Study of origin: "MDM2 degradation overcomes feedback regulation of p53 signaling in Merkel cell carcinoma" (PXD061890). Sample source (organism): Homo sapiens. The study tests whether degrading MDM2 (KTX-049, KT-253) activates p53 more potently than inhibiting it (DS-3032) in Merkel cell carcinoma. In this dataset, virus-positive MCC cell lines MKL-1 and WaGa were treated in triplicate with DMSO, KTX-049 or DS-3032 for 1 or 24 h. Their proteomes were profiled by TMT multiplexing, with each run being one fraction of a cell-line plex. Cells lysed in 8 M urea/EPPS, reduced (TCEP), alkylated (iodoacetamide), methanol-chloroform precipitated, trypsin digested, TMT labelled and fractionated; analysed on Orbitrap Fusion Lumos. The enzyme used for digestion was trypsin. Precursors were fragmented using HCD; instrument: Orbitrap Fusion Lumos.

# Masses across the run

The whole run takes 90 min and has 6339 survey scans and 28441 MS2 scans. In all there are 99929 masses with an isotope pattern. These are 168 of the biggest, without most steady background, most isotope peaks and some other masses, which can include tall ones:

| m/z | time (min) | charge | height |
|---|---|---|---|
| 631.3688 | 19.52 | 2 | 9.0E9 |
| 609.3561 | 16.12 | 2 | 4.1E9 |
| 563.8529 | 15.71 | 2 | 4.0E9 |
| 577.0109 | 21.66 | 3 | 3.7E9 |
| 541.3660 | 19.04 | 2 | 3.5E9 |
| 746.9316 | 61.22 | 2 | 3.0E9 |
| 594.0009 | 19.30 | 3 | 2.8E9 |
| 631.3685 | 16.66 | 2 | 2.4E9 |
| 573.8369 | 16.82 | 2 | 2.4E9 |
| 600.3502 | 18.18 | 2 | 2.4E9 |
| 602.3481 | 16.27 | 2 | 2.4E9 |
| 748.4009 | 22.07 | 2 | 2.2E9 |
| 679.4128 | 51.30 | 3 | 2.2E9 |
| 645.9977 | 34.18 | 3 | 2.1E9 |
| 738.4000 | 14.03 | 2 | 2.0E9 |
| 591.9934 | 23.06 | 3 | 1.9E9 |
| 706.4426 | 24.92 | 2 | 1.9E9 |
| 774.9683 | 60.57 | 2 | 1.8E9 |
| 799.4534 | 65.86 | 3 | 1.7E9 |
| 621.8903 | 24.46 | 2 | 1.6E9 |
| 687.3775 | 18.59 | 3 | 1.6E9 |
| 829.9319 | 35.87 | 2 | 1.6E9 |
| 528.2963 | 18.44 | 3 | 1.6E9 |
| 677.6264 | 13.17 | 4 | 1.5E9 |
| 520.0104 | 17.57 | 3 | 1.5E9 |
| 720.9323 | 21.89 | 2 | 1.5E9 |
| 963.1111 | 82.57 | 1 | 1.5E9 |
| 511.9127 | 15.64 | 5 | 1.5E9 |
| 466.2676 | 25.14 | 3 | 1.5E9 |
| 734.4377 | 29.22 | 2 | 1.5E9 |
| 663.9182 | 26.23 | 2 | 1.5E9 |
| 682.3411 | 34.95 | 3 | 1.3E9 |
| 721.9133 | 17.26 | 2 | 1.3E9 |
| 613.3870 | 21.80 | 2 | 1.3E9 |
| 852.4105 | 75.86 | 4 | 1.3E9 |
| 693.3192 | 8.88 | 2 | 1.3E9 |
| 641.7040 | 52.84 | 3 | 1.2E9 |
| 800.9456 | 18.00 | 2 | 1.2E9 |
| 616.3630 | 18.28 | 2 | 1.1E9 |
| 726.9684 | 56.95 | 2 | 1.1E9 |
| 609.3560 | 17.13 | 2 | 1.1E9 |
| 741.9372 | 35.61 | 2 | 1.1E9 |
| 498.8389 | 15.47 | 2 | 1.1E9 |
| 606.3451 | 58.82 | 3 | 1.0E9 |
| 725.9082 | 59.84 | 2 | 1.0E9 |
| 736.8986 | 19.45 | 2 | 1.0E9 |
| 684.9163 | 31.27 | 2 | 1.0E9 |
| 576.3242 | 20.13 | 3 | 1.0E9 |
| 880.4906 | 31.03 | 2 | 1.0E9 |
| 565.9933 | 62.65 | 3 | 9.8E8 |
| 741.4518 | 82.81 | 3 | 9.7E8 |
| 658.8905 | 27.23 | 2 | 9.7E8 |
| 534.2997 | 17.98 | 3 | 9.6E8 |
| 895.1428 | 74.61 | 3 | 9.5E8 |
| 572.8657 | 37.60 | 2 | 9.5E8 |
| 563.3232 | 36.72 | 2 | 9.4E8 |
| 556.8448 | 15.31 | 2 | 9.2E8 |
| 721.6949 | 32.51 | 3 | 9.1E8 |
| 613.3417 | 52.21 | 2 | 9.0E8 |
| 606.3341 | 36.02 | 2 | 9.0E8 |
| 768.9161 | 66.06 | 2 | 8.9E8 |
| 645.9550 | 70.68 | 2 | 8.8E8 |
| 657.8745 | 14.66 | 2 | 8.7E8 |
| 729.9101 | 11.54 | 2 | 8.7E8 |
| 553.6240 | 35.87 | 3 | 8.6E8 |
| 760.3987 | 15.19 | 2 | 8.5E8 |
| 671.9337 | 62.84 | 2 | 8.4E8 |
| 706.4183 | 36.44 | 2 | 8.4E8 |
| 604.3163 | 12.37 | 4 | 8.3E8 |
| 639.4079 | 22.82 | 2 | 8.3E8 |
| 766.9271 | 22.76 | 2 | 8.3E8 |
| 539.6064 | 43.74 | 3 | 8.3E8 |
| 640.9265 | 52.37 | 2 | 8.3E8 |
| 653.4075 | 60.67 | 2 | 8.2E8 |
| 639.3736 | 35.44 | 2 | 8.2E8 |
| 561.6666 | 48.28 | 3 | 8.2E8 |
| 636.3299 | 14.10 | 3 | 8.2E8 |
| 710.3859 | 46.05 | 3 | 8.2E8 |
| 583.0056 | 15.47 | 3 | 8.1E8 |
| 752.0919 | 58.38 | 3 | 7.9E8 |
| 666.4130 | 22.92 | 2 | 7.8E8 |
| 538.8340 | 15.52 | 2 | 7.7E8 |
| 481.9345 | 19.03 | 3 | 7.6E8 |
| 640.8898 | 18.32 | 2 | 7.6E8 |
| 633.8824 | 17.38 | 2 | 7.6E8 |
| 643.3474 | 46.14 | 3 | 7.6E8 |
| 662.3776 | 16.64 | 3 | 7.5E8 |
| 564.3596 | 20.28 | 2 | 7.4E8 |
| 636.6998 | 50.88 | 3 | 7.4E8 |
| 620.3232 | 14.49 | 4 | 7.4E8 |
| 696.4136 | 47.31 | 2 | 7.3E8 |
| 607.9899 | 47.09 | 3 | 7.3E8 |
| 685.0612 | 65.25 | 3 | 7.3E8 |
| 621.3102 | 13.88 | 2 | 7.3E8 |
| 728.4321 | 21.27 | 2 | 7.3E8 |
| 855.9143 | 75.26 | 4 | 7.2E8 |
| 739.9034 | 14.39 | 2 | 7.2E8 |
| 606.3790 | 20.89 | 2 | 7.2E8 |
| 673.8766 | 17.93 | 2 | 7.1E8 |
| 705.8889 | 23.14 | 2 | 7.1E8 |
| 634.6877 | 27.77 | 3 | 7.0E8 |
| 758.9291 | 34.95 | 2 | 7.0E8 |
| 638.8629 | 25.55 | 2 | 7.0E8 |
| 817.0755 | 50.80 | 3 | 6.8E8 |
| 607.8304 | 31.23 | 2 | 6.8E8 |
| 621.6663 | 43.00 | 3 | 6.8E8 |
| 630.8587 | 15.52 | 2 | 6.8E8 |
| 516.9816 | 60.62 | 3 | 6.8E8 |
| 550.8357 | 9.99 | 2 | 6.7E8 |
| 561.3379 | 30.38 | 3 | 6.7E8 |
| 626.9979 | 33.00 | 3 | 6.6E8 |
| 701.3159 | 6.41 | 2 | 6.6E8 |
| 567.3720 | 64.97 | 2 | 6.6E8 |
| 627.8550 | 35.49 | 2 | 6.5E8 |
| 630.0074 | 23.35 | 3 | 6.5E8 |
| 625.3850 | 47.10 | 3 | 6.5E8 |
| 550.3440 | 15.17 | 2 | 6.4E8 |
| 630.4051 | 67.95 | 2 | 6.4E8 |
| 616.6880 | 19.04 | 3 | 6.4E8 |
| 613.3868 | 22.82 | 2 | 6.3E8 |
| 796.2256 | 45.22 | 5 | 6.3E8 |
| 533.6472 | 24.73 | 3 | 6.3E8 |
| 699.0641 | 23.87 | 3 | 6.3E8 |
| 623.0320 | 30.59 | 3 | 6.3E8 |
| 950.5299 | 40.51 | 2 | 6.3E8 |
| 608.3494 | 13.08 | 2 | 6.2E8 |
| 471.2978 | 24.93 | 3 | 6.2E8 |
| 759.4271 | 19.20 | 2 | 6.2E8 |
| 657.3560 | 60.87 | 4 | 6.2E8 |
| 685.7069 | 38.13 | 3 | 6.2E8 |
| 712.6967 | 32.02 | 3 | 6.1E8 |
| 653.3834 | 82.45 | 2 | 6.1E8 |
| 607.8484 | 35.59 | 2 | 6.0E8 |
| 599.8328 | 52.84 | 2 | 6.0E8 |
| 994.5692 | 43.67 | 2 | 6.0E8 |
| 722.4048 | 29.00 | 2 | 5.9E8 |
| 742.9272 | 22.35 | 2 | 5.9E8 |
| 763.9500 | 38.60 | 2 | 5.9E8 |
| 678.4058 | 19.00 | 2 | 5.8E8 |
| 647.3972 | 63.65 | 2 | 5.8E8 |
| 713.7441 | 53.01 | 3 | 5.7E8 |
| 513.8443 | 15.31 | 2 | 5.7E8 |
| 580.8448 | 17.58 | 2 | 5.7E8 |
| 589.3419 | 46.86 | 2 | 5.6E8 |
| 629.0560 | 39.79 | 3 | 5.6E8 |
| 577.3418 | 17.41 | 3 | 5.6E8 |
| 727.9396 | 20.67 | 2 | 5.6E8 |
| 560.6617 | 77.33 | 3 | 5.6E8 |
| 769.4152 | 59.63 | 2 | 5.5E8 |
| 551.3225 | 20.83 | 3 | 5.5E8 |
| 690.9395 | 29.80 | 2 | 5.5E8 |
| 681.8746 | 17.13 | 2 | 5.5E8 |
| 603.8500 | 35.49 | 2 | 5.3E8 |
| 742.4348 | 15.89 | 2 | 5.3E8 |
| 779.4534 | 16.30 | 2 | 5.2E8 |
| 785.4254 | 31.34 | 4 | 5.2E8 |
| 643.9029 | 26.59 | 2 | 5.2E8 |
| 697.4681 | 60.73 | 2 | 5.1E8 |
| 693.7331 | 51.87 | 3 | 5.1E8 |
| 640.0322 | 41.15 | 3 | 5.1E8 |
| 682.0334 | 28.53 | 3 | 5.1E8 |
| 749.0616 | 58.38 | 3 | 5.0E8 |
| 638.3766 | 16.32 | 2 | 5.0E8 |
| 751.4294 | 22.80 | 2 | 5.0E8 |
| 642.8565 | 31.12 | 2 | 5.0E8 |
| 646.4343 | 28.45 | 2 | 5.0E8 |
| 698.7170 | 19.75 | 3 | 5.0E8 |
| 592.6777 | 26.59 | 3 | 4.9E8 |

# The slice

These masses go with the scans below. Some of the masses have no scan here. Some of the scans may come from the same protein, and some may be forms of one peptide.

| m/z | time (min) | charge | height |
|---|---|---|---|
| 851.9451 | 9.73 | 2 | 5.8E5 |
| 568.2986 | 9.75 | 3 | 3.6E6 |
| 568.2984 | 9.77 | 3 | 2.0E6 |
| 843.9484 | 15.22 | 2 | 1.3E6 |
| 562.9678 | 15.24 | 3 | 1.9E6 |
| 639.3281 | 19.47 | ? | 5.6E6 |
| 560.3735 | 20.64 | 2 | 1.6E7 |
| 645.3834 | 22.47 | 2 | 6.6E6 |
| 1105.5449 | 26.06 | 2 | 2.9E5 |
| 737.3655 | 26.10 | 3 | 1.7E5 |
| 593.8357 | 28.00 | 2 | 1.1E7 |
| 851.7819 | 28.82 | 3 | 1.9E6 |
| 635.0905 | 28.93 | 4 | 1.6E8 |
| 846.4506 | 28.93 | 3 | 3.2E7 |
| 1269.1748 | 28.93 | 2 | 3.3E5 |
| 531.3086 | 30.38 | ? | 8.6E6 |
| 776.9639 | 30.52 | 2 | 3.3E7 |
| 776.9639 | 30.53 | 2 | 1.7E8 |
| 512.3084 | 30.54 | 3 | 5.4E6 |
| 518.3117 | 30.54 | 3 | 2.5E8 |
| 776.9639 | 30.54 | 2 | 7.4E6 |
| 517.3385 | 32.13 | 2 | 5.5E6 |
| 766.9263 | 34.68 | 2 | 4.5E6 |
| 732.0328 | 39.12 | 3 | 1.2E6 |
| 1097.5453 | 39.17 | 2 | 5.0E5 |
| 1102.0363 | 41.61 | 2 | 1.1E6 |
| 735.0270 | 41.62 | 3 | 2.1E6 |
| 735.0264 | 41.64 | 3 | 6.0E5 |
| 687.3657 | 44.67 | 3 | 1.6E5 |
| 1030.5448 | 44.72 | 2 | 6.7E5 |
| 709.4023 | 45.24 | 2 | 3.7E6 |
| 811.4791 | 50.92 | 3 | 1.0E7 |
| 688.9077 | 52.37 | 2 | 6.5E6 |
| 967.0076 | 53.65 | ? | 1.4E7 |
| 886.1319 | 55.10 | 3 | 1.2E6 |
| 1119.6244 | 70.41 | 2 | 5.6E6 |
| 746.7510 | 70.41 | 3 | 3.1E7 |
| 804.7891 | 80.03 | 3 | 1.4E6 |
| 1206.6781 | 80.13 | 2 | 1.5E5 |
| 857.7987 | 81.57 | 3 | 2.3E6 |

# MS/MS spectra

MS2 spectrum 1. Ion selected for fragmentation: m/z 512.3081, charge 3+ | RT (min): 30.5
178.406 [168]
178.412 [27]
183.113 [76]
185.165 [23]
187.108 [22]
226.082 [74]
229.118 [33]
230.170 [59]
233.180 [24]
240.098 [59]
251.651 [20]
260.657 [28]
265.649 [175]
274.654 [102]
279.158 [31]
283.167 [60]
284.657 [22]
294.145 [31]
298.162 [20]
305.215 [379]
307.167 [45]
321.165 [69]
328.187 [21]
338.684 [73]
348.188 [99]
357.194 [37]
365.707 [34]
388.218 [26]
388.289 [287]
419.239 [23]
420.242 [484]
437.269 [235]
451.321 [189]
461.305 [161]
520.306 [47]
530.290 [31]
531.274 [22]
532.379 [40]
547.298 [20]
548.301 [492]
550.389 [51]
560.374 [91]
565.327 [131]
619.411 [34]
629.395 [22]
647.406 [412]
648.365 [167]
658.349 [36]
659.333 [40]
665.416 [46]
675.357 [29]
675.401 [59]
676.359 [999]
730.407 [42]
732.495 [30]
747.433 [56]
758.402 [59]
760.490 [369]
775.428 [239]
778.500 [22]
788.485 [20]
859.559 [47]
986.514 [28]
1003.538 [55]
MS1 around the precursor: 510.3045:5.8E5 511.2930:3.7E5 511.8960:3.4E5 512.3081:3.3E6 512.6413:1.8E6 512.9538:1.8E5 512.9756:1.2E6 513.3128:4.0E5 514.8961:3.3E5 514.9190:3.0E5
Proposed peptide: [+304.2071]-DQQVLD[-18.0106]VK[+304.2071] [0.75]
Protein: SUMO-activating enzyme subunit 2 (UBA2, Q9UBT2), if the peptide is right
Fragment assignments:
y1+ 451.321
y2+ 550.389
y3+ 647.406
y4+ 760.490
y5+ 859.559
b1+ 420.242
b2+ 548.301
b3+ 676.359
b4+ 775.428
y2-H2O+ 532.379
y3-H2O+ 629.395
b2-H2O+ 530.290
b2-NH3+ 531.274
b3-H2O+ 658.349
b3-NH3+ 659.333
b4-NH3+ 758.402
a2+ 520.306
a3+ 648.365
a4+ 747.433
cleaved tag 305.215

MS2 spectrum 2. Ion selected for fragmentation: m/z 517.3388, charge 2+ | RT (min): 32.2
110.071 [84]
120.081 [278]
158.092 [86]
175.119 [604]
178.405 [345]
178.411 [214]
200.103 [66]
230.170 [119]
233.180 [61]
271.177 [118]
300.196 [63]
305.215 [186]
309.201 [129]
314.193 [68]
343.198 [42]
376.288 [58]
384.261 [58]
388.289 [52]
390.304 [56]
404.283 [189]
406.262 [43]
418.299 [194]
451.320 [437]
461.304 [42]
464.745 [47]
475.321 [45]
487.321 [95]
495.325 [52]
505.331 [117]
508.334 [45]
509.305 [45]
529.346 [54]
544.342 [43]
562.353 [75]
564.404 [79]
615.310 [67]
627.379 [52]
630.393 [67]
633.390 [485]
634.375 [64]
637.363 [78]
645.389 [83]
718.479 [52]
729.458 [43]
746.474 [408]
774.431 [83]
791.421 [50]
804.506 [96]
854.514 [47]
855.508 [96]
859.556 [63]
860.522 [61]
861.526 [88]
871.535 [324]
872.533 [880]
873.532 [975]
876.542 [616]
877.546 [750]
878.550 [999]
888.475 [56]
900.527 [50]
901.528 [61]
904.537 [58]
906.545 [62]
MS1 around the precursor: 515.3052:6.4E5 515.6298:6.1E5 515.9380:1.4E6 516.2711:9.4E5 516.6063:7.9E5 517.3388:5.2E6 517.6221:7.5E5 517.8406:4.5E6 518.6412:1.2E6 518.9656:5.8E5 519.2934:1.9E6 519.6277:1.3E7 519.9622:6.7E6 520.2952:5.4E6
Proposed peptide: [+304.2071]-TVGALLR [0.98]
Protein: Protein Wnt-10a (WNT10A, Q9GZT5)
Fragment assignments:
y1+ 175.119
y5+ 529.346
b1+ 406.262
b2+ 505.331
b3+ 562.353
b4+ 633.390
b5+ 746.474
b6+ 859.556
y1-NH3+ 158.092
y2-NH3+ 271.177
y3-NH3+ 384.261
b2-H2O+ 487.321
b3-H2O+ 544.342
a5+ 718.479
p-H2O++ 508.334
cleaved tag 305.215

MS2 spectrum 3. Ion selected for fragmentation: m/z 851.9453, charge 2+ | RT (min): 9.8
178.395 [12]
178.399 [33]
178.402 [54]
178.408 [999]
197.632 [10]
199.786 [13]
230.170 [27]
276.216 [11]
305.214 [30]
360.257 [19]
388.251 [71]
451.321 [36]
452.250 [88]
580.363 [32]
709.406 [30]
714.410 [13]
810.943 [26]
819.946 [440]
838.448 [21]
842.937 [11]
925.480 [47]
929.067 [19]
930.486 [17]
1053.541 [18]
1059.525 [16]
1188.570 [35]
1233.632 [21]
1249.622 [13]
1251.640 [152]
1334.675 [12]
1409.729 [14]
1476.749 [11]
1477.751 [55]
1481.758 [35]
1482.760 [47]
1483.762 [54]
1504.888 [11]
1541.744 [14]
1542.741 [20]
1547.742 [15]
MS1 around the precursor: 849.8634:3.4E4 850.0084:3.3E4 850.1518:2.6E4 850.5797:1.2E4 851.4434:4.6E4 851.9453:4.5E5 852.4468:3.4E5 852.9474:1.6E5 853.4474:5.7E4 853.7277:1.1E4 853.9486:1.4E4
Proposed peptide: [+304.2071]-M[+15.9949]PTQSEEEK[+304.2071] [0.99]
Protein: Metastasis-associated protein MTA3 (MTA3, Q9BTC8)
Fragment assignments:
y1+ 451.321
y2+ 580.363
y3+ 709.406
y4+ 838.448
y5+ 925.480
y6+ 1053.541
y8+ 1251.640
b1+ 452.250
y8-H2O+ 1233.632
b4-CH4SO+ 714.410
b6-CH4SO+ 930.486
b7-CH4SO+ 1059.525
b8-CH4SO+ 1188.570
p-CH4SO++ 819.946
p-H2O++ 842.937
cleaved tag 305.214

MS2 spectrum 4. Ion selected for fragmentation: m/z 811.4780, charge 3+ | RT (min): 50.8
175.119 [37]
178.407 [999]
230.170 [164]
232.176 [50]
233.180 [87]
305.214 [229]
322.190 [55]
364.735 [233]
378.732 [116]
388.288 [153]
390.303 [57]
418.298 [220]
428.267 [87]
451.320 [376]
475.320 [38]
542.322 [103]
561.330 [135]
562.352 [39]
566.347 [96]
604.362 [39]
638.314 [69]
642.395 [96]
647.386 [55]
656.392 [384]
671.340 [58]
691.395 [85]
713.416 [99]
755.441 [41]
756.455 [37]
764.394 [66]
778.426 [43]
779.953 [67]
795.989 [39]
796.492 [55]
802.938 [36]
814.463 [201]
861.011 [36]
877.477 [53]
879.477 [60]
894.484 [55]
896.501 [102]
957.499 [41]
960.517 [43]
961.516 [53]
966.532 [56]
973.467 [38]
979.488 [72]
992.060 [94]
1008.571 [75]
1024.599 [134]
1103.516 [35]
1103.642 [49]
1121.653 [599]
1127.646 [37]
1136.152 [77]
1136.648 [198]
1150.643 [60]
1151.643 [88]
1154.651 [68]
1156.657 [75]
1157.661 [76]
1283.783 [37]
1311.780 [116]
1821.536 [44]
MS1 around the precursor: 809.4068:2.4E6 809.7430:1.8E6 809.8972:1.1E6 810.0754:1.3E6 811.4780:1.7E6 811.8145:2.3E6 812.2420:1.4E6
Proposed peptide: [+304.2071]-IGSESTK[+304.2071]PPITFDK[+304.2071] [0.99]
Protein: Protein MON2 homolog (MON2, Q7Z3U7)
Fragment assignments:
y1+ 451.320
y2+ 566.347
y3+ 713.416
y4+ 814.463
y6+ 1024.599
y7+ 1121.653
y7++ 561.330
b1+ 418.298
b2+ 475.320
b3+ 562.352
b4+ 691.395
b5+ 778.426
b6+ 879.477
b7+ 1311.780
b7++ 656.392
y7-H2O+ 1103.642
b7-H2O++ 647.386
a1+ 390.303
a7+ 1283.783
PPITFD internal 671.340
cleaved tag 305.214

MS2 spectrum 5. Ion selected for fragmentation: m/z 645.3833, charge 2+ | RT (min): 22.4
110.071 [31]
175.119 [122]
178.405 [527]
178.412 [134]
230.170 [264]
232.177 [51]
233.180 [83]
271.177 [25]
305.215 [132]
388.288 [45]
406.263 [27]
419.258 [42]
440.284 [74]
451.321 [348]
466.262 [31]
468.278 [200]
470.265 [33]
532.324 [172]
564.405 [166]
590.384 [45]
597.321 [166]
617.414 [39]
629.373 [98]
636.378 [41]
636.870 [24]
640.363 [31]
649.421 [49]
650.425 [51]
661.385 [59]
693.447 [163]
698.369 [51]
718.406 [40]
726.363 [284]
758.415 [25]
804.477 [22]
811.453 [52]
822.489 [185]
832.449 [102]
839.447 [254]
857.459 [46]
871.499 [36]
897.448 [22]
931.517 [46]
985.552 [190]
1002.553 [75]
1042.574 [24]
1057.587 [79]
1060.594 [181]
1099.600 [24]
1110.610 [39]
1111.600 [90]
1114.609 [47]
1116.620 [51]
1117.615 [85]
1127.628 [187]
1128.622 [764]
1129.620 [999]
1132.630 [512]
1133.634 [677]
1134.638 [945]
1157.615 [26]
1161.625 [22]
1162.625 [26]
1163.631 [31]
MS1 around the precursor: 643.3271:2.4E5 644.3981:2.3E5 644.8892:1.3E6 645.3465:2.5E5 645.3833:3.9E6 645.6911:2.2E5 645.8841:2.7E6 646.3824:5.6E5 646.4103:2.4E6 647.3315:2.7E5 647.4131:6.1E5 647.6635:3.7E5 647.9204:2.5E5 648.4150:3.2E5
Proposed peptide: [+304.2071]-NLEGNVALR [0.90]
Protein: SH3 domain-containing YSC84-like protein 1 (SH3YL1, Q96HL8)
Fragment assignments:
y1+ 175.119
y6+ 629.373
y7+ 758.415
y8+ 871.499
b1+ 419.258
b3+ 661.385
b4+ 718.406
b5+ 832.449
b6+ 931.517
b7+ 1002.553
y2-NH3+ 271.177
p-H2O++ 636.378
p-NH3++ 636.870
cleaved tag 305.215

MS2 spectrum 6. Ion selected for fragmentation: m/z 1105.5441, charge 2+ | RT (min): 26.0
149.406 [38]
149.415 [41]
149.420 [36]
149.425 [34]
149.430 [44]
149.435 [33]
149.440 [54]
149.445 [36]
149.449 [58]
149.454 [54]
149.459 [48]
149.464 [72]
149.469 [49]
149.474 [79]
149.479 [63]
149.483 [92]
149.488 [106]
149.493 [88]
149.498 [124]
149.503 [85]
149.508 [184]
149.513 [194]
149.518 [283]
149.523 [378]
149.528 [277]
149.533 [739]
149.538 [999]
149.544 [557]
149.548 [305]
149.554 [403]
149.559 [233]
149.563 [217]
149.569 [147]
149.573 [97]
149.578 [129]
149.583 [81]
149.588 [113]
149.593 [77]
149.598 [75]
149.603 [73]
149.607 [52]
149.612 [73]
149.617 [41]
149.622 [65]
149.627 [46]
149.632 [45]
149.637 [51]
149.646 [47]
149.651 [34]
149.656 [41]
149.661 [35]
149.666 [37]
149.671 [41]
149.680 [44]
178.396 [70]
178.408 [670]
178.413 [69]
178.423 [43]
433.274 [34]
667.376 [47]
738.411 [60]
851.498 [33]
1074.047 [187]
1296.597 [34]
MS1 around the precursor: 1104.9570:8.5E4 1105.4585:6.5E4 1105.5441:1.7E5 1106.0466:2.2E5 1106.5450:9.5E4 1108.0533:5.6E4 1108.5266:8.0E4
Proposed peptide: [+304.2071]-GAYAAIM[+15.9949]EEDDEGSK[+304.2071] [0.90]
Protein: Chromodomain-helicase-DNA-binding protein 8 (CHD8, Q9HCK8)
Fragment assignments:
b2+ 433.274
b4+ 667.376
b5+ 738.411
b6+ 851.498

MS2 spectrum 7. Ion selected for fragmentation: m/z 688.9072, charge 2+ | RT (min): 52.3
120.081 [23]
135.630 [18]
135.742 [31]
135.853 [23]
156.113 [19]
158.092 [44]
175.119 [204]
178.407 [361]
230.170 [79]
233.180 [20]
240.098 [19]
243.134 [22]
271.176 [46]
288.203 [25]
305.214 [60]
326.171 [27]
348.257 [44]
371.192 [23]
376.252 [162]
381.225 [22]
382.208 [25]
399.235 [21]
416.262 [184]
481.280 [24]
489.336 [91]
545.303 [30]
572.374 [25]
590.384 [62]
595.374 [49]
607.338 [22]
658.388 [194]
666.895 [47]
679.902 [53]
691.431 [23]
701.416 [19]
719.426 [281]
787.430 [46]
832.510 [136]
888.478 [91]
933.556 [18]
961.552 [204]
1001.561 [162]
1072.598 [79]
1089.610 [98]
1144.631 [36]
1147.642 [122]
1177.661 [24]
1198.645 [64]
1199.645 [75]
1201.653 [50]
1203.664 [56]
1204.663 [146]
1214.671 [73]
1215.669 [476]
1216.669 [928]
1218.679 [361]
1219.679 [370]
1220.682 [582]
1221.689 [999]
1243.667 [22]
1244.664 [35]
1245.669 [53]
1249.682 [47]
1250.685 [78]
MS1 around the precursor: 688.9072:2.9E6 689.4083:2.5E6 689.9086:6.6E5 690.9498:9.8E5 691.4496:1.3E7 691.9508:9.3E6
Proposed peptide: [+304.2071]-AGRRSEQLR [0.75]
Protein: Polypeptide N-acetylgalactosaminyltransferase 16 (GALNT16, Q8N428), if the peptide is right
Fragment assignments:
y1+ 175.119
y2+ 288.203
y3+ 416.262
y4+ 545.303
y8+ 1001.561
b1+ 376.252
b5+ 832.510
b6+ 961.552
b6++ 481.280
b7+ 1089.610
y1-NH3+ 158.092
y2-NH3+ 271.176
y3-NH3+ 399.235
a1+ 348.257
a6+ 933.556
p-H2O++ 679.902
cleaved tag 305.214

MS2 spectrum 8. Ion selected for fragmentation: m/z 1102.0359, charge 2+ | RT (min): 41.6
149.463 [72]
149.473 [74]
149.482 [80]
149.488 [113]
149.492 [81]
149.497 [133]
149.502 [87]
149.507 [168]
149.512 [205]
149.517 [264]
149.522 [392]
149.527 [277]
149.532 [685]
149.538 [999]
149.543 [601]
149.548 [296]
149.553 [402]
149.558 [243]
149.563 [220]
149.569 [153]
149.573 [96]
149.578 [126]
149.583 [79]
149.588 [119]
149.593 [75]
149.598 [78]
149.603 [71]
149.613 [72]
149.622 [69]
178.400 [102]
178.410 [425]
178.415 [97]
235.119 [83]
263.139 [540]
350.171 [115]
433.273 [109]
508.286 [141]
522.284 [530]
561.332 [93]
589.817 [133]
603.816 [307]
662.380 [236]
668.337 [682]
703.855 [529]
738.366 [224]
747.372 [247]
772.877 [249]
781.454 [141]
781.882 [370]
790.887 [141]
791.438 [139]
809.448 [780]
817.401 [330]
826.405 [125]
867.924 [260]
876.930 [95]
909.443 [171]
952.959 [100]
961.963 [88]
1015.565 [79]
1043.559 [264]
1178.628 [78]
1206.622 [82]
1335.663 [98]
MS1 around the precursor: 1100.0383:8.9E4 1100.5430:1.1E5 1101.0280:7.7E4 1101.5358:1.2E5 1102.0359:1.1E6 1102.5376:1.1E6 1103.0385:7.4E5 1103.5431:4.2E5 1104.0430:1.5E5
Proposed peptide: [+304.2071]-QQTFPHYEASSATTSPF [0.99]
Protein: Protein numb homolog (NUMB, P49757)
Fragment assignments:
y2+ 263.139
y3+ 350.171
b1+ 433.273
b2+ 561.332
b3+ 662.380
b4+ 809.448
b6+ 1043.559
b7+ 1206.622
b8+ 1335.663
b8++ 668.337
b9++ 703.855
b10++ 747.372
b11++ 790.887
b12++ 826.405
b13++ 876.930
b4-H2O+ 791.438
b10-H2O++ 738.366
b11-H2O++ 781.882
b12-H2O++ 817.401
b13-H2O++ 867.924
b15-H2O++ 961.963
a4+ 781.454
a6+ 1015.565
a7+ 1178.628

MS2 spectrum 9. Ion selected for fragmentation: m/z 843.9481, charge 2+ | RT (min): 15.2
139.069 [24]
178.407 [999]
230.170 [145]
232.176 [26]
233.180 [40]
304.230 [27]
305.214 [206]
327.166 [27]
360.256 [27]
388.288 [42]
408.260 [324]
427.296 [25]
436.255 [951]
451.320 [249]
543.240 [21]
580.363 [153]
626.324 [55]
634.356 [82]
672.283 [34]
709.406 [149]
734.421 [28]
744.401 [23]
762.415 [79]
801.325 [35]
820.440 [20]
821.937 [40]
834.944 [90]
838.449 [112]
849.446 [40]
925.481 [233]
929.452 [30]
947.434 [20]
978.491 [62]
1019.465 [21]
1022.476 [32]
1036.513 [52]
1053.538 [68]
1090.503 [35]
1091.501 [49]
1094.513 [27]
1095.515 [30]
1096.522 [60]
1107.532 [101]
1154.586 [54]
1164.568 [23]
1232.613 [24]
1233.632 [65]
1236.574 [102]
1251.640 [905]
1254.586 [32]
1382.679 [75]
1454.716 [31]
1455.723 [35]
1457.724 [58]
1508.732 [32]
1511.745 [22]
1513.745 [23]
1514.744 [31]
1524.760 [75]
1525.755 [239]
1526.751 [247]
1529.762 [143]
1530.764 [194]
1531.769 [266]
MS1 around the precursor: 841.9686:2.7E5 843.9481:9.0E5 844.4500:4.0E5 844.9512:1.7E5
Compared with scan 3, the neutral mass is about 15.99 Da lighter. Shared peaks include that scan's y1+, y2+, y3+, y4+, y5+, y6+ and y8+. Shifted by that mass: scan 3's b1+ to 436.255.
Proposed peptide: [+304.2071]-MPTQSEEEK[+304.2071] [0.99]
Protein: Metastasis-associated protein MTA3 (MTA3, Q9BTC8)
Fragment assignments:
y1+ 451.320
y2+ 580.363
y3+ 709.406
y4+ 838.449
y5+ 925.481
y6+ 1053.538
y7+ 1154.586
y8+ 1251.640
y8++ 626.324
b1+ 436.255
b3+ 634.356
b4+ 762.415
b5+ 849.446
b6+ 978.491
b7+ 1107.532
b8+ 1236.574
y4-H2O+ 820.440
y6-NH3+ 1036.513
y8-H2O+ 1233.632
b4-H2O+ 744.401
b7-NH3+ 1090.503
a1+ 408.260
a4+ 734.421
p-H2O++ 834.944
PTQ internal 327.166
PTQSE internal 543.240
PTQSEE internal 672.283
cleaved tag 305.214

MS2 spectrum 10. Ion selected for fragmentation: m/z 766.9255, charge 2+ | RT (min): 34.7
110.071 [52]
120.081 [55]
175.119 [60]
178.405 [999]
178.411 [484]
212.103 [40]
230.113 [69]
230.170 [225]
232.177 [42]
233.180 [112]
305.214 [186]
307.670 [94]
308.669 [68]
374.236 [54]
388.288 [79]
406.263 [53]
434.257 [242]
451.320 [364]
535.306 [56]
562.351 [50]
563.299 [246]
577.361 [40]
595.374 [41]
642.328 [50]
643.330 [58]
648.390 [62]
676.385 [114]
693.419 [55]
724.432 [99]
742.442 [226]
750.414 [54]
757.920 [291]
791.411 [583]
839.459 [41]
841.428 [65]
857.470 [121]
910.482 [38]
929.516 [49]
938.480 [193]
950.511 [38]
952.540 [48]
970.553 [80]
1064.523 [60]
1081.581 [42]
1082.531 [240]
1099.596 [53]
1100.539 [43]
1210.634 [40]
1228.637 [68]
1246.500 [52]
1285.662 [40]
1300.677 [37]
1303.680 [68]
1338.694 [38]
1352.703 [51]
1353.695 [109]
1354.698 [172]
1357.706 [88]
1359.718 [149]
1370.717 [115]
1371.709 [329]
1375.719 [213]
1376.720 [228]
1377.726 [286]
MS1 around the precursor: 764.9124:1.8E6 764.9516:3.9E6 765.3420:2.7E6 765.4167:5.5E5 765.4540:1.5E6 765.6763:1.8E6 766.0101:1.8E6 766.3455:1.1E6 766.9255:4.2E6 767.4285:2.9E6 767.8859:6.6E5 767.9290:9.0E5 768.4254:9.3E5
Proposed peptide: [+304.2071]-EELDQYK[+304.2071] [0.98]
Protein: Uncharacterized protein C10orf67, mitochondrial (C10orf67, Q8IYJ2)
Fragment assignments:
y1+ 451.320
y3+ 742.442
y4+ 857.470
y5+ 970.553
y6+ 1099.596
b1+ 434.257
b2+ 563.299
b3+ 676.385
b4+ 791.411
b6+ 1082.531
y3-H2O+ 724.432
y4-H2O+ 839.459
y5-H2O+ 952.540
y6-H2O+ 1081.581
b6-H2O+ 1064.523
a1+ 406.263
a2+ 535.306
a3+ 648.390
p-H2O++ 757.920
cleaved tag 305.214

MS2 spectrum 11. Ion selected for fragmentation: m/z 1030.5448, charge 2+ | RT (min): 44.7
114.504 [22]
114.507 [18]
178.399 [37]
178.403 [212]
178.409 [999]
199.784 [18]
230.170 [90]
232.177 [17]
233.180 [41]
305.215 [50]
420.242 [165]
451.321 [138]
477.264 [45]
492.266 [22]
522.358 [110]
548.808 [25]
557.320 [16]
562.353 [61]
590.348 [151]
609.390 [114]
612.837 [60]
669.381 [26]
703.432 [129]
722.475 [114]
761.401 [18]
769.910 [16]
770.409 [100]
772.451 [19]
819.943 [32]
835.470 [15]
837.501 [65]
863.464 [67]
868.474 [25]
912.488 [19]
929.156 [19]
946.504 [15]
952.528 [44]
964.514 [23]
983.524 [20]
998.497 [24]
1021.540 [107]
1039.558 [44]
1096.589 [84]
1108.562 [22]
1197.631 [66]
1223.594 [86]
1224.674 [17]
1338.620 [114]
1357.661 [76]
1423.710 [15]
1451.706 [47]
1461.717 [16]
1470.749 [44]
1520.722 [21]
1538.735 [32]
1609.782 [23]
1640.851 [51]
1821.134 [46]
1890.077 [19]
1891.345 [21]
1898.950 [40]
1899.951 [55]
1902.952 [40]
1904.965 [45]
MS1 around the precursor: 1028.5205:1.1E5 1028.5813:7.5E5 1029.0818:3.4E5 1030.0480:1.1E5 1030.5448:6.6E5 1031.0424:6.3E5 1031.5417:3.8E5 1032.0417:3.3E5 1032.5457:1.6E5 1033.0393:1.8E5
Proposed peptide: [+304.2071]-DGLLC[+57.0215]TGSDDLSAK[+304.2071] [0.99]
Protein: F-box/WD repeat-containing protein 2 (FBXW2, Q9UKT8)
Fragment assignments:
y1+ 451.321
y2+ 522.358
y3+ 609.390
y4+ 722.475
y5+ 837.501
y6+ 952.528
y7+ 1039.558
y8+ 1096.589
y9+ 1197.631
y10+ 1357.661
y11+ 1470.749
y13+ 1640.851
b1+ 420.242
b2+ 477.264
b3+ 590.348
b4+ 703.432
b5+ 863.464
b6+ 964.514
b7+ 1021.540
b8+ 1108.562
b9+ 1223.594
b10+ 1338.620
b11+ 1451.706
b12+ 1538.735
b13+ 1609.782
b6-H2O+ 946.504
b12-H2O+ 1520.722
a3+ 562.353
a5+ 835.470
a11+ 1423.710
cleaved tag 305.215

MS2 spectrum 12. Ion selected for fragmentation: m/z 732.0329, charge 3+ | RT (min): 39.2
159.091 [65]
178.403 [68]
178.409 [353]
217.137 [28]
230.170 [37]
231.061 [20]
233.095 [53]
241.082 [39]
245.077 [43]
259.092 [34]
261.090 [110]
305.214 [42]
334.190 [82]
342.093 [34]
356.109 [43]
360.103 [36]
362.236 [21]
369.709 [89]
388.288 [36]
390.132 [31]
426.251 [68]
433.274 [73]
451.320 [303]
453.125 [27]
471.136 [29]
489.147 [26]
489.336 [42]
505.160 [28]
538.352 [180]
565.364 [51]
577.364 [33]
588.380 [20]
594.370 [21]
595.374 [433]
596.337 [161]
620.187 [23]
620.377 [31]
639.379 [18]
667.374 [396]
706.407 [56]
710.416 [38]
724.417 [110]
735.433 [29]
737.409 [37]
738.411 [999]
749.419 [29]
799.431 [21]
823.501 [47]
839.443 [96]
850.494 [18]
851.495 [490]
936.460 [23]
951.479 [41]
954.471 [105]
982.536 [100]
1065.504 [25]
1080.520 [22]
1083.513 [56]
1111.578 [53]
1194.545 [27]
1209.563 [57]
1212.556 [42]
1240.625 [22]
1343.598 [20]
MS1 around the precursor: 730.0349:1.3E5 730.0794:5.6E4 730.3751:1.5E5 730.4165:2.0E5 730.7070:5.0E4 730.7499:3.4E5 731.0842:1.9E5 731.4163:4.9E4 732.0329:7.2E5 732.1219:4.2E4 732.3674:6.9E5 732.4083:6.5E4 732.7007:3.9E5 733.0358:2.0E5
Relative to scan 6, the neutral mass is about 16.00 Da lighter. The peaks in common include that scan's b2+, b4+, b5+ and b6+.
Proposed peptide: [+304.2071]-GAYAAIMEEDDEGSK[+304.2071] [0.99]
Protein: Chromodomain-helicase-DNA-binding protein 8 (CHD8, Q9HCK8)
Fragment assignments:
y1+ 451.320
y2+ 538.352
y3+ 595.374
y4+ 724.417
y5+ 839.443
y6+ 954.471
y7+ 1083.513
y8+ 1212.556
y9+ 1343.598
b1+ 362.236
b2+ 433.274
b3+ 596.337
b4+ 667.374
b5+ 738.411
b6+ 851.495
b7+ 982.536
b8+ 1111.578
b9+ 1240.625
y3-H2O+ 577.364
y4-H2O+ 706.407
y6-H2O+ 936.460
y7-H2O+ 1065.504
y8-H2O+ 1194.545
a4+ 639.379
a5+ 710.416
a6+ 823.501
DD internal 231.061
ME-CO internal 233.095
EE-H2O internal 241.082
ED internal 245.077
EE internal 259.092
ME internal 261.090
EDD-H2O internal 342.093
EDD internal 360.103
MEE internal 390.132
EEDD internal 489.147
MEED internal 505.160
cleaved tag 305.214

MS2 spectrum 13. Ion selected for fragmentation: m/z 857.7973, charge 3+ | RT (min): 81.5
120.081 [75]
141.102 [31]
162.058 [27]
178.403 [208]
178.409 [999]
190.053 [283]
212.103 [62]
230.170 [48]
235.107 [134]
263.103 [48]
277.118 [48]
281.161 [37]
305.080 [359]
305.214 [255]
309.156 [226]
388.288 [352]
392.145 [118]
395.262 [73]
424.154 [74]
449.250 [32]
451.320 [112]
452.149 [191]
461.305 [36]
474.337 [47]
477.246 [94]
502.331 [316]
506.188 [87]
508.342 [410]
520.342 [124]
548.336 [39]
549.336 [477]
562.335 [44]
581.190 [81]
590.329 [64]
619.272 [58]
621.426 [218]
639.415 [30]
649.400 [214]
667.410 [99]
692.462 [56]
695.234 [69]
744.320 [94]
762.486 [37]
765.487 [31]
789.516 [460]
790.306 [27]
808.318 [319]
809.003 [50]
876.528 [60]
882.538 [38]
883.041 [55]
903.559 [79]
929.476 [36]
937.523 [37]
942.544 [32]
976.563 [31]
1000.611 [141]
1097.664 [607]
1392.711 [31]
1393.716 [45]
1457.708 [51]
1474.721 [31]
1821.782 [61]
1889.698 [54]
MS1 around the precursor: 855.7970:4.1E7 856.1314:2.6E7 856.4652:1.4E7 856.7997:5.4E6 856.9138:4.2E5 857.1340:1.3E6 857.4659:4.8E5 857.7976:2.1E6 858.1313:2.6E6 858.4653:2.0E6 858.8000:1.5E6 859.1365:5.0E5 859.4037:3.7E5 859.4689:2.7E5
Proposed peptide: [+42.0106]-M[+15.9949]DFENLFSK[+304.2071]PPNPALGK[+304.2071] [0.99]
Protein: Zinc finger CCCH domain-containing protein 8 (ZC3H8, Q8N5P1)
Fragment assignments:
y1+ 451.320
y2+ 508.342
y3+ 621.426
y4+ 692.462
y5+ 789.516
y5++ 395.262
y6+ 903.559
y7+ 1000.611
y8+ 1097.664
y8++ 549.336
y9++ 765.487
y10++ 809.003
y11++ 882.538
b1+ 190.053
b2+ 305.080
b3+ 452.149
b4+ 581.190
b5+ 695.234
b6+ 808.318
b9+ 1474.721
b6-CH4SO+ 744.320
b6-H2O+ 790.306
a1+ 162.058
a3+ 424.154
PN internal 212.103
FS internal 235.107
DF internal 263.103
FE internal 277.118
PPN internal 309.156
DFE internal 392.145
PPNPA internal 477.246
SK[+304.2071]-H2O internal 502.331
DFEN internal 506.188
SK[+304.2071] internal 520.342
PPNPAL internal 590.329
FSK[+304.2071]-H2O internal 649.400
FSK[+304.2071] internal 667.410
F immonium 120.081
cleaved tag 305.214
y11++ 13C 883.041

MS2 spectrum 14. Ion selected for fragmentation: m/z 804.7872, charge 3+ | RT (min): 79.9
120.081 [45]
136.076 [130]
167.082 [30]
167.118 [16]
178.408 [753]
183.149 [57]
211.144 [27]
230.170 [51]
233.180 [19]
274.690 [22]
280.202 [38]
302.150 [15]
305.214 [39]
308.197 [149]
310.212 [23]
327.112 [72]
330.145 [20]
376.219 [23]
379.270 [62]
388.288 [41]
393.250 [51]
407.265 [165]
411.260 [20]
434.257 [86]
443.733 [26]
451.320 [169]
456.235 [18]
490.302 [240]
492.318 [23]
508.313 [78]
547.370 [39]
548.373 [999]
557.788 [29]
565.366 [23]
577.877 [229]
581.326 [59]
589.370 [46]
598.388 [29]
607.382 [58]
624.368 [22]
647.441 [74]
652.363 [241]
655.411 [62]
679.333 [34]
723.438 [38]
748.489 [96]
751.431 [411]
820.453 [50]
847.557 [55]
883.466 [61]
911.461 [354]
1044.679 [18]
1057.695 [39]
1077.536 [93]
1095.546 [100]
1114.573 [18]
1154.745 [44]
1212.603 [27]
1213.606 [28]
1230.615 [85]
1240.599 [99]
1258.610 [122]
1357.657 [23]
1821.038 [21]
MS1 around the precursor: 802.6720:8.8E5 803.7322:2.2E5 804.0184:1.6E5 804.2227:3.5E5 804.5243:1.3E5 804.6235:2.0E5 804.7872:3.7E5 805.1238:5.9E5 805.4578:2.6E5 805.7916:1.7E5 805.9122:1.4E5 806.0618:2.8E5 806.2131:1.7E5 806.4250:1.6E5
Proposed peptide: [+304.2071]-EFAVC[+57.0215]PSYPPIVTVPK[+304.2071] [0.99]
Protein: Myotubularin-related protein 9 (MTMR9, Q96QG7)
Fragment assignments:
y1+ 451.320
y2+ 548.373
y2++ 274.690
y3+ 647.441
y4+ 748.489
y5+ 847.557
y7+ 1057.695
y8+ 1154.745
y8++ 577.877
b1+ 434.257
b2+ 581.326
b3+ 652.363
b4+ 751.431
b5+ 911.461
b7+ 1095.546
b8+ 1258.610
b7-H2O+ 1077.536
b8-H2O+ 1240.599
a3+ 624.368
a4+ 723.438
a5+ 883.466
a8+ 1230.615
PI-CO internal 183.149
PI internal 211.144
PPI internal 308.197
PIV internal 310.212
PPIV internal 407.265
PIVT internal 411.260
PPIVT internal 508.313
PPIVTV internal 607.382
F immonium 120.081
Y immonium 136.076
cleaved tag 305.214

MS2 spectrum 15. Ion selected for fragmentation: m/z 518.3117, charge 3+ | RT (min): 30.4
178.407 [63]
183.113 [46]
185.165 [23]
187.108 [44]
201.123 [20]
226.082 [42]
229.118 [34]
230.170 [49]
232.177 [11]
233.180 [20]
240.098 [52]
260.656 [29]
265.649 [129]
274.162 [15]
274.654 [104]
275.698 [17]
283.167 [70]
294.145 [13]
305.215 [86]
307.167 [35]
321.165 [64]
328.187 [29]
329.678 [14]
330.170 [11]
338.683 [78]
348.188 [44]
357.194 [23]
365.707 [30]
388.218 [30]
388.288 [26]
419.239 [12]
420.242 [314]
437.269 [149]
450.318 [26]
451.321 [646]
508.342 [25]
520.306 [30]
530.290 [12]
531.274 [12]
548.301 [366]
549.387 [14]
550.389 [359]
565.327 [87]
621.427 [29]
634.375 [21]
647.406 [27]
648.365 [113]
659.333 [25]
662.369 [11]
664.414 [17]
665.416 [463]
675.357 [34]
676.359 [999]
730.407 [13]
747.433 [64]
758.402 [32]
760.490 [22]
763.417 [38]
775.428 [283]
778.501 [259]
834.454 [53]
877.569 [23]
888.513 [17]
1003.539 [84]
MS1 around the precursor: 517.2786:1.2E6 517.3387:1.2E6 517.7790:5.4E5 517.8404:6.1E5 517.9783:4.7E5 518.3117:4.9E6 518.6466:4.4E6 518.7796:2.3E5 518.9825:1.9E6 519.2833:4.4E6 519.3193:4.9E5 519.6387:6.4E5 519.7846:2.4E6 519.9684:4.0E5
Proposed peptide: [+304.2071]-DQQVLDVK[+304.2071] [0.99]
Protein: SUMO-activating enzyme subunit 2 (UBA2, Q9UBT2)
Fragment assignments:
y1+ 451.321
y2+ 550.389
y2++ 275.698
y3+ 665.416
y4+ 778.501
y5+ 877.569
b1+ 420.242
b2+ 548.301
b3+ 676.359
b4+ 775.428
b5+ 888.513
b6+ 1003.539
y3-H2O+ 647.406
y4-H2O+ 760.490
b2-H2O+ 530.290
b2-NH3+ 531.274
b3-NH3+ 659.333
b4-NH3+ 758.402
a2+ 520.306
a3+ 648.365
a4+ 747.433
LD-CO internal 201.123
LD internal 229.118
VLD internal 328.187
cleaved tag 305.215

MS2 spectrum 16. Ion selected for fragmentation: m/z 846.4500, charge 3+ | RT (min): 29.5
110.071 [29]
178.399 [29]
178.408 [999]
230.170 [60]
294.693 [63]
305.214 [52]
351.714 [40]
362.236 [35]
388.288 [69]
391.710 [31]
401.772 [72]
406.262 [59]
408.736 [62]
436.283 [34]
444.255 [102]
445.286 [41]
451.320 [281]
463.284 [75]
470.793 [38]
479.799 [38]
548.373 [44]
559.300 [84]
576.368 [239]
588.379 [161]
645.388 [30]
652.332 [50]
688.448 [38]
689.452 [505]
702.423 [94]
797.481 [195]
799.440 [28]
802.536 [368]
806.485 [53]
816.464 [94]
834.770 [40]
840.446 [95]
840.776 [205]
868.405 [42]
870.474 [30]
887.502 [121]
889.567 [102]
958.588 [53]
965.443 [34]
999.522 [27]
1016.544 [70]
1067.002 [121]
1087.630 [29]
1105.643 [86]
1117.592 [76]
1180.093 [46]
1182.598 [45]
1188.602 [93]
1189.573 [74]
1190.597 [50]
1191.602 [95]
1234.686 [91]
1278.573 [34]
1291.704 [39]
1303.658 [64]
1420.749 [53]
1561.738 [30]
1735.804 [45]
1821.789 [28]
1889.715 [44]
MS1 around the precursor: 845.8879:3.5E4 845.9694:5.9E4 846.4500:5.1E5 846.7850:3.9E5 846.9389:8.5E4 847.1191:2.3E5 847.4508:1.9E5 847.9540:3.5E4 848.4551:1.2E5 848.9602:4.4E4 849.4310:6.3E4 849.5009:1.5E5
Proposed peptide: [+304.2071]-GTILISSEEGETEANNHK[+304.2071] [0.99]
Protein: SUMO-activating enzyme subunit 2 (UBA2, Q9UBT2)
Fragment assignments:
y1+ 451.320
y2+ 588.379
y2++ 294.693
y3+ 702.423
y3++ 351.714
y4+ 816.464
y4++ 408.736
y5+ 887.502
y5++ 444.255
y6+ 1016.544
y7+ 1117.592
y7++ 559.300
y9+ 1303.658
y9++ 652.332
y11+ 1561.738
y13+ 1735.804
y13++ 868.405
b1+ 362.236
b2+ 463.284
b3+ 576.368
b4+ 689.452
b5+ 802.536
b6+ 889.567
b8+ 1105.643
b9+ 1234.686
b10+ 1291.704
b11+ 1420.749
y4-NH3+ 799.440
y5-NH3+ 870.474
y6-NH3+ 999.522
b7-H2O+ 958.588
b8-H2O+ 1087.630
a3+ 548.373
p-H2O+++ 840.446
p-NH3+++ 840.776
H immonium 110.071
cleaved tag 305.214

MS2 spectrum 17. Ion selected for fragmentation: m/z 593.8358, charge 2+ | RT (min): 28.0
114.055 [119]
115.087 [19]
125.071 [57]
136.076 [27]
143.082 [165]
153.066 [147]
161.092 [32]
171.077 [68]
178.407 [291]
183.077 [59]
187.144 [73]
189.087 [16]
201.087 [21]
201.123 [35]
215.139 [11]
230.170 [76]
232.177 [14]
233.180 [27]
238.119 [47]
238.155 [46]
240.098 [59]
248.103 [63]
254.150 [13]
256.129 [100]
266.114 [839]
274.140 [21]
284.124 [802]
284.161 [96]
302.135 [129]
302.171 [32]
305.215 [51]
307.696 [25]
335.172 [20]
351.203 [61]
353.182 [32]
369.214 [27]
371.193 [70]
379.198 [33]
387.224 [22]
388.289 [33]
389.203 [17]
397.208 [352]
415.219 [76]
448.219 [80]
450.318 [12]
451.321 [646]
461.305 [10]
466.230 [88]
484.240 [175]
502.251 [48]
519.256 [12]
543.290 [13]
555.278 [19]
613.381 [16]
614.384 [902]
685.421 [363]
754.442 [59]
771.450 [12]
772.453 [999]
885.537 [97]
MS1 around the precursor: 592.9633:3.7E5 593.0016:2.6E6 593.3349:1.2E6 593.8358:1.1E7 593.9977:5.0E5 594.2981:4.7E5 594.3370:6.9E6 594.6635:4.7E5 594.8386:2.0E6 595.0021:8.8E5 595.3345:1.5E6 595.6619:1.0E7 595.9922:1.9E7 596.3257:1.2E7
Proposed peptide: [+42.0106]-ASTISAYK[+304.2071] [0.99]
Protein: Stathmin-3 (STMN3, Q9NZ72)
Fragment assignments:
y1+ 451.321
y2+ 614.384
y3+ 685.421
y4+ 772.453
y5+ 885.537
b1+ 114.055
b2+ 201.087
b3+ 302.135
b4+ 415.219
b5+ 502.251
y4-H2O+ 754.442
b2-H2O+ 183.077
b3-H2O+ 284.124
b4-H2O+ 397.208
b5-H2O+ 484.240
b6-H2O+ 555.278
a3+ 274.140
a4+ 387.224
ST-CO internal 161.092
ST-H2O internal 171.077
TI-CO internal 187.144
ST internal 189.087
IS internal 201.123
TI internal 215.139
STI-H2O internal 284.161
STI internal 302.171
STIS internal 389.203
Y immonium 136.076
cleaved tag 305.215

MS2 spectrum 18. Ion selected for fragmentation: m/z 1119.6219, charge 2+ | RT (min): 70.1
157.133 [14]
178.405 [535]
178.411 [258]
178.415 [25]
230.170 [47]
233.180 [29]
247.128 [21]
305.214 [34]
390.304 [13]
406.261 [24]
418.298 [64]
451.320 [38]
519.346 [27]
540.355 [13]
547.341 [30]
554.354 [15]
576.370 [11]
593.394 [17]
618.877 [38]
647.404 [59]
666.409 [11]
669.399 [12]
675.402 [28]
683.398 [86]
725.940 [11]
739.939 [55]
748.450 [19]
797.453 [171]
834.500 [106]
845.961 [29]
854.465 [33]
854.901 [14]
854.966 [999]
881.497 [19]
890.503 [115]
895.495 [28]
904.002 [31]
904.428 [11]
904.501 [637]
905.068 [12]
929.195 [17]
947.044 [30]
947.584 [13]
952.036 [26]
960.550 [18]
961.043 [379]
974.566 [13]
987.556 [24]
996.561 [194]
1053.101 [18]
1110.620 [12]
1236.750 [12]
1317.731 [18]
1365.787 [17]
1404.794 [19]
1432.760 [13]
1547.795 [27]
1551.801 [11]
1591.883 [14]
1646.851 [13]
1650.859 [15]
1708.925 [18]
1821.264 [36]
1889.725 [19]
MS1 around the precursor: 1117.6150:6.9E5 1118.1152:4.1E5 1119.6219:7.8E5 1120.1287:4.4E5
Proposed peptide: [+304.2071]-IEQK[+304.2071]EELDDVIALD [0.99]
Protein: SUMO-activating enzyme subunit 2 (UBA2, Q9UBT2)
Fragment assignments:
y2+ 247.128
b1+ 418.298
b2+ 547.341
b3+ 675.402
b5+ 1236.750
b6+ 1365.787
b7++ 739.939
b8++ 797.453
b9+ 1708.925
b9++ 854.966
b10++ 904.501
b11++ 961.043
b12++ 996.561
b13++ 1053.101
b9-H2O++ 845.961
b10-H2O++ 895.495
b11-H2O++ 952.036
b12-H2O++ 987.556
a1+ 390.304
a2+ 519.346
a3+ 647.404
p-H2O++ 1110.620
cleaved tag 305.214

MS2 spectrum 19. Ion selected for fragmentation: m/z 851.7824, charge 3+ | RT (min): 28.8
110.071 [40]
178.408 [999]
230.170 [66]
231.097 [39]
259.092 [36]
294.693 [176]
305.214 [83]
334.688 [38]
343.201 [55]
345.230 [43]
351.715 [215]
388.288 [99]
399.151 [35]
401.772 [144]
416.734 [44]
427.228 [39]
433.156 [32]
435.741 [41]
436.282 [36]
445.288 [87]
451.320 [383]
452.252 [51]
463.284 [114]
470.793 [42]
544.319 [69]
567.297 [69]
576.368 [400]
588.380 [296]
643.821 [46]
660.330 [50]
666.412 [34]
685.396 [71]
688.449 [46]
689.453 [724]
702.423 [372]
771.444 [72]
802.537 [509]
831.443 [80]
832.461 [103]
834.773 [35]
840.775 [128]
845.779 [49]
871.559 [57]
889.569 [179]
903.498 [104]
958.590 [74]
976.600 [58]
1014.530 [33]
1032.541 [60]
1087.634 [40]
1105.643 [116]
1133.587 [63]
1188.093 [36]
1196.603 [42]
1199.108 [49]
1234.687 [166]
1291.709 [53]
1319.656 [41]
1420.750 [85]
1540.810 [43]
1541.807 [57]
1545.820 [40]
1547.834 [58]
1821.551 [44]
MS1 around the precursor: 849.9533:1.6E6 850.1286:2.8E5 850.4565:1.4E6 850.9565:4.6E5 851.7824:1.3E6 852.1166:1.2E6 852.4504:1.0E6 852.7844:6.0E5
Proposed peptide: none found

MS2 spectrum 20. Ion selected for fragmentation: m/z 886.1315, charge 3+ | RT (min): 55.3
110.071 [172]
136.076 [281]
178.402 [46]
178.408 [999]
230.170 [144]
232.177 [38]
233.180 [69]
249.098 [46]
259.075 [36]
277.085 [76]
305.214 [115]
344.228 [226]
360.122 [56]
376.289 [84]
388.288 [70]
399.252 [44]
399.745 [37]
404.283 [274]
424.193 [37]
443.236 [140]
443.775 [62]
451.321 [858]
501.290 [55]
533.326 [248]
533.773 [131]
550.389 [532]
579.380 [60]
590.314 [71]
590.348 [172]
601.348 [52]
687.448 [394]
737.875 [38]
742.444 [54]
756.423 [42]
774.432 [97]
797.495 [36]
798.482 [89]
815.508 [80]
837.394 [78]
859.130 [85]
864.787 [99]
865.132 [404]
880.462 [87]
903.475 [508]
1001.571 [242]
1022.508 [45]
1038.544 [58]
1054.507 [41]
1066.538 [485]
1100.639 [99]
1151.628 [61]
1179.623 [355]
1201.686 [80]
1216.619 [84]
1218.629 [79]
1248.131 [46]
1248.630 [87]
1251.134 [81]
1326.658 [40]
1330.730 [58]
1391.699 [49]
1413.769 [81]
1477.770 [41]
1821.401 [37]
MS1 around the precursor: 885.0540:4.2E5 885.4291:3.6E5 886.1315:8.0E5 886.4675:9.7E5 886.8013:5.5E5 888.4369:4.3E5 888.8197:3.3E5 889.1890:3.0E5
Proposed peptide: [+304.2071]-VEGPSEYIM[+15.9949]ETVDAQHVK[+304.2071] [0.99]
Protein: SH2B adapter protein 1 (SH2B1, Q9NRF2)
Fragment assignments:
y1+ 451.321
y2+ 550.389
y3+ 687.448
y3++ 344.228
y4+ 815.508
y5++ 443.775
y6+ 1001.571
y6++ 501.290
y7+ 1100.639
y8+ 1201.686
y8++ 601.348
y9+ 1330.730
y10+ 1477.770
b1+ 404.283
b2+ 533.326
b3+ 590.348
b5+ 774.432
b6+ 903.475
b7+ 1066.538
b8+ 1179.623
b9+ 1326.658
y4-H2O+ 797.495
y4-NH3+ 798.482
y4-NH3++ 399.745
y10-CH4SO+ 1413.769
b5-H2O+ 756.423
b10-CH4SO+ 1391.699
a1+ 376.289
a7+ 1038.544
a8+ 1151.628
p-NH3+++ 880.462
M[+15.9949]E-H2O internal 259.075
M[+15.9949]E internal 277.085
YIM[+15.9949] internal 424.193
H immonium 110.071
Y immonium 136.076
cleaved tag 305.214

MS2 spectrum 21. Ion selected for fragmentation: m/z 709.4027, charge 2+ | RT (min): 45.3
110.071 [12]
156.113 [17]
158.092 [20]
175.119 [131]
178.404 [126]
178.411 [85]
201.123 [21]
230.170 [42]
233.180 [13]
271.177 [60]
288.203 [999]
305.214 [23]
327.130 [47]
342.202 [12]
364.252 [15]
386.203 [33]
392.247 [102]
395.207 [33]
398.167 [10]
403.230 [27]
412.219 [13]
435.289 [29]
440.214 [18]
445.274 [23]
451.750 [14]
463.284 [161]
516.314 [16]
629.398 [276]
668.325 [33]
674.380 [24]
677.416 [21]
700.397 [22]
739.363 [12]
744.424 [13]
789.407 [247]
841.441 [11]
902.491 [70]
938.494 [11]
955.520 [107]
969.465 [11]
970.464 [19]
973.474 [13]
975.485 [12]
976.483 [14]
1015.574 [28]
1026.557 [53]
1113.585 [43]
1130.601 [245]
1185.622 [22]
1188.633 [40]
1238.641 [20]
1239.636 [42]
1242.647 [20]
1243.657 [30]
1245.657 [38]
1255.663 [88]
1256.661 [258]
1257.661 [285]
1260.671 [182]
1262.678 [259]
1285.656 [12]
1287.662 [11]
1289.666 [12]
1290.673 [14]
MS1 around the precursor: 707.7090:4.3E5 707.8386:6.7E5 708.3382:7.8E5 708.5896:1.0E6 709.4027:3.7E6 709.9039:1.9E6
Proposed peptide: [+304.2071]-SAPNDILDLR [0.99]
Protein: Protein Wnt-10a (WNT10A, Q9GZT5)
Fragment assignments:
y1+ 175.119
y2+ 288.203
y3+ 403.230
y4+ 516.314
y5+ 629.398
y6+ 744.424
y8+ 955.520
y9+ 1026.557
b1+ 392.247
b2+ 463.284
b4+ 674.380
b5+ 789.407
b6+ 902.491
b7+ 1015.574
b8+ 1130.601
y1-NH3+ 158.092
y2-NH3+ 271.177
y3-NH3+ 386.203
y7-NH3+ 841.441
y8-NH3+ 938.494
b2-H2O+ 445.274
a1+ 364.252
a2+ 435.289
p-H2O++ 700.397
PND internal 327.130
DIL internal 342.202
APND internal 398.167
PNDI internal 440.214
PNDILD internal 668.325
cleaved tag 305.214

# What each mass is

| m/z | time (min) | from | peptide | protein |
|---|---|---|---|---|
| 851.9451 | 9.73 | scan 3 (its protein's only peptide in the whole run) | [+304.2071]-M[+15.9949]PTQSEEEK[+304.2071] | MTA3 (rests on one peptide) |
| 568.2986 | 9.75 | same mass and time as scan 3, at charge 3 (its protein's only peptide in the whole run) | [+304.2071]-M[+15.9949]PTQSEEEK[+304.2071] | MTA3 (rests on one peptide) |
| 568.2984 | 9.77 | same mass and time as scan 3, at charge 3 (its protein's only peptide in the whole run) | [+304.2071]-M[+15.9949]PTQSEEEK[+304.2071] | MTA3 (rests on one peptide) |
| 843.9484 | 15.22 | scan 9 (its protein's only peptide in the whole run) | [+304.2071]-MPTQSEEEK[+304.2071] | MTA3 (rests on one peptide) |
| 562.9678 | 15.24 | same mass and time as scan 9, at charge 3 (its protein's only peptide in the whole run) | [+304.2071]-MPTQSEEEK[+304.2071] | MTA3 (rests on one peptide) |
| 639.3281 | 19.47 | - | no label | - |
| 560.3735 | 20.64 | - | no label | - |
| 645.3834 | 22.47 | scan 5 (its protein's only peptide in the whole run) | [+304.2071]-NLEGNVALR | SH3YL1 (rests on one peptide) |
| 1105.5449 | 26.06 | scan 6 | [+304.2071]-GAYAAIM[+15.9949]EEDDEGSK[+304.2071] | CHD8 |
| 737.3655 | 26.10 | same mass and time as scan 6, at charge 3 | [+304.2071]-GAYAAIM[+15.9949]EEDDEGSK[+304.2071] | CHD8 |
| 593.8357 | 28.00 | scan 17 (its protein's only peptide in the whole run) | [+42.0106]-ASTISAYK[+304.2071] | STMN3 (rests on one peptide) |
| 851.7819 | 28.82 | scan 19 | no label | - |
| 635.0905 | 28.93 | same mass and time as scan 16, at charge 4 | [+304.2071]-GTILISSEEGETEANNHK[+304.2071] | UBA2 |
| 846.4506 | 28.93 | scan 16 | [+304.2071]-GTILISSEEGETEANNHK[+304.2071] | UBA2 |
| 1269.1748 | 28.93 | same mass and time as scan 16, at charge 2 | [+304.2071]-GTILISSEEGETEANNHK[+304.2071] | UBA2 |
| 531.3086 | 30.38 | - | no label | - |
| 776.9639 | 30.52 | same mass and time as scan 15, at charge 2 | [+304.2071]-DQQVLDVK[+304.2071] | UBA2 |
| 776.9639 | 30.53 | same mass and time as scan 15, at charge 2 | [+304.2071]-DQQVLDVK[+304.2071] | UBA2 |
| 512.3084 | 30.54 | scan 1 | [+304.2071]-DQQVLD[-18.0106]VK[+304.2071] (uncertain) | UBA2, if the peptide is right |
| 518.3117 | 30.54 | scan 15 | [+304.2071]-DQQVLDVK[+304.2071] | UBA2 |
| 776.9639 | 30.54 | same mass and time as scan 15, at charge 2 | [+304.2071]-DQQVLDVK[+304.2071] | UBA2 |
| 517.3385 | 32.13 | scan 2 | [+304.2071]-TVGALLR | WNT10A |
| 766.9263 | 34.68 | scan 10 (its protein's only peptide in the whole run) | [+304.2071]-EELDQYK[+304.2071] | C10orf67 (rests on one peptide) |
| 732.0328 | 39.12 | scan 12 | [+304.2071]-GAYAAIMEEDDEGSK[+304.2071] | CHD8 |
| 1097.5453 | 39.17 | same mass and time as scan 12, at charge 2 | [+304.2071]-GAYAAIMEEDDEGSK[+304.2071] | CHD8 |
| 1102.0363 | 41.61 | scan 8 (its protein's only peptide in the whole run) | [+304.2071]-QQTFPHYEASSATTSPF | NUMB (rests on one peptide) |
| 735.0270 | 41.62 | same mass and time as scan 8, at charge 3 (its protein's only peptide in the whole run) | [+304.2071]-QQTFPHYEASSATTSPF | NUMB (rests on one peptide) |
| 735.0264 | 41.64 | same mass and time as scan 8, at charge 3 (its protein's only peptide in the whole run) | [+304.2071]-QQTFPHYEASSATTSPF | NUMB (rests on one peptide) |
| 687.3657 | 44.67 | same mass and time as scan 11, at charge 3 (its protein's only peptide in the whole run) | [+304.2071]-DGLLC[+57.0215]TGSDDLSAK[+304.2071] | FBXW2 (rests on one peptide) |
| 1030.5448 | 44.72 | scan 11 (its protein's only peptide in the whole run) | [+304.2071]-DGLLC[+57.0215]TGSDDLSAK[+304.2071] | FBXW2 (rests on one peptide) |
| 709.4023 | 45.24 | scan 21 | [+304.2071]-SAPNDILDLR | WNT10A |
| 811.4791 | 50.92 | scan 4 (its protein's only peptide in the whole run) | [+304.2071]-IGSESTK[+304.2071]PPITFDK[+304.2071] | MON2 (rests on one peptide) |
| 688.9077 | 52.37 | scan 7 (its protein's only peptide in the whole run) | [+304.2071]-AGRRSEQLR (uncertain) | GALNT16, if the peptide is right (rests on one peptide) |
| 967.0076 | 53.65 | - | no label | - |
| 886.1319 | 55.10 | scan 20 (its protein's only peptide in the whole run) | [+304.2071]-VEGPSEYIM[+15.9949]ETVDAQHVK[+304.2071] | SH2B1 (rests on one peptide) |
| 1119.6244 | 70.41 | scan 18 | [+304.2071]-IEQK[+304.2071]EELDDVIALD | UBA2 |
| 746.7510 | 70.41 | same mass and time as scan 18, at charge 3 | [+304.2071]-IEQK[+304.2071]EELDDVIALD | UBA2 |
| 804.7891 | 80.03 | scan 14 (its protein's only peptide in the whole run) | [+304.2071]-EFAVC[+57.0215]PSYPPIVTVPK[+304.2071] | MTMR9 (rests on one peptide) |
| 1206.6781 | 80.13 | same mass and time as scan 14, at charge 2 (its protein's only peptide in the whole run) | [+304.2071]-EFAVC[+57.0215]PSYPPIVTVPK[+304.2071] | MTMR9 (rests on one peptide) |
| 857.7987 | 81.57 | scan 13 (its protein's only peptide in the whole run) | [+42.0106]-M[+15.9949]DFENLFSK[+304.2071]PPNPALGK[+304.2071] | ZC3H8 (rests on one peptide) |

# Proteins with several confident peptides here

- Scans 2 and 21: 2 peptides of Protein Wnt-10a (WNT10A, Q9GZT5). These scans cover residues 39-48 and 285-291 of its 417 residues.
- Scans 15, 16 and 18: 3 peptides of SUMO-activating enzyme subunit 2 (UBA2, Q9UBT2). These scans cover residues 309-316, 487-504 and 627-640 of its 640 residues. Scan 1 may belong here too.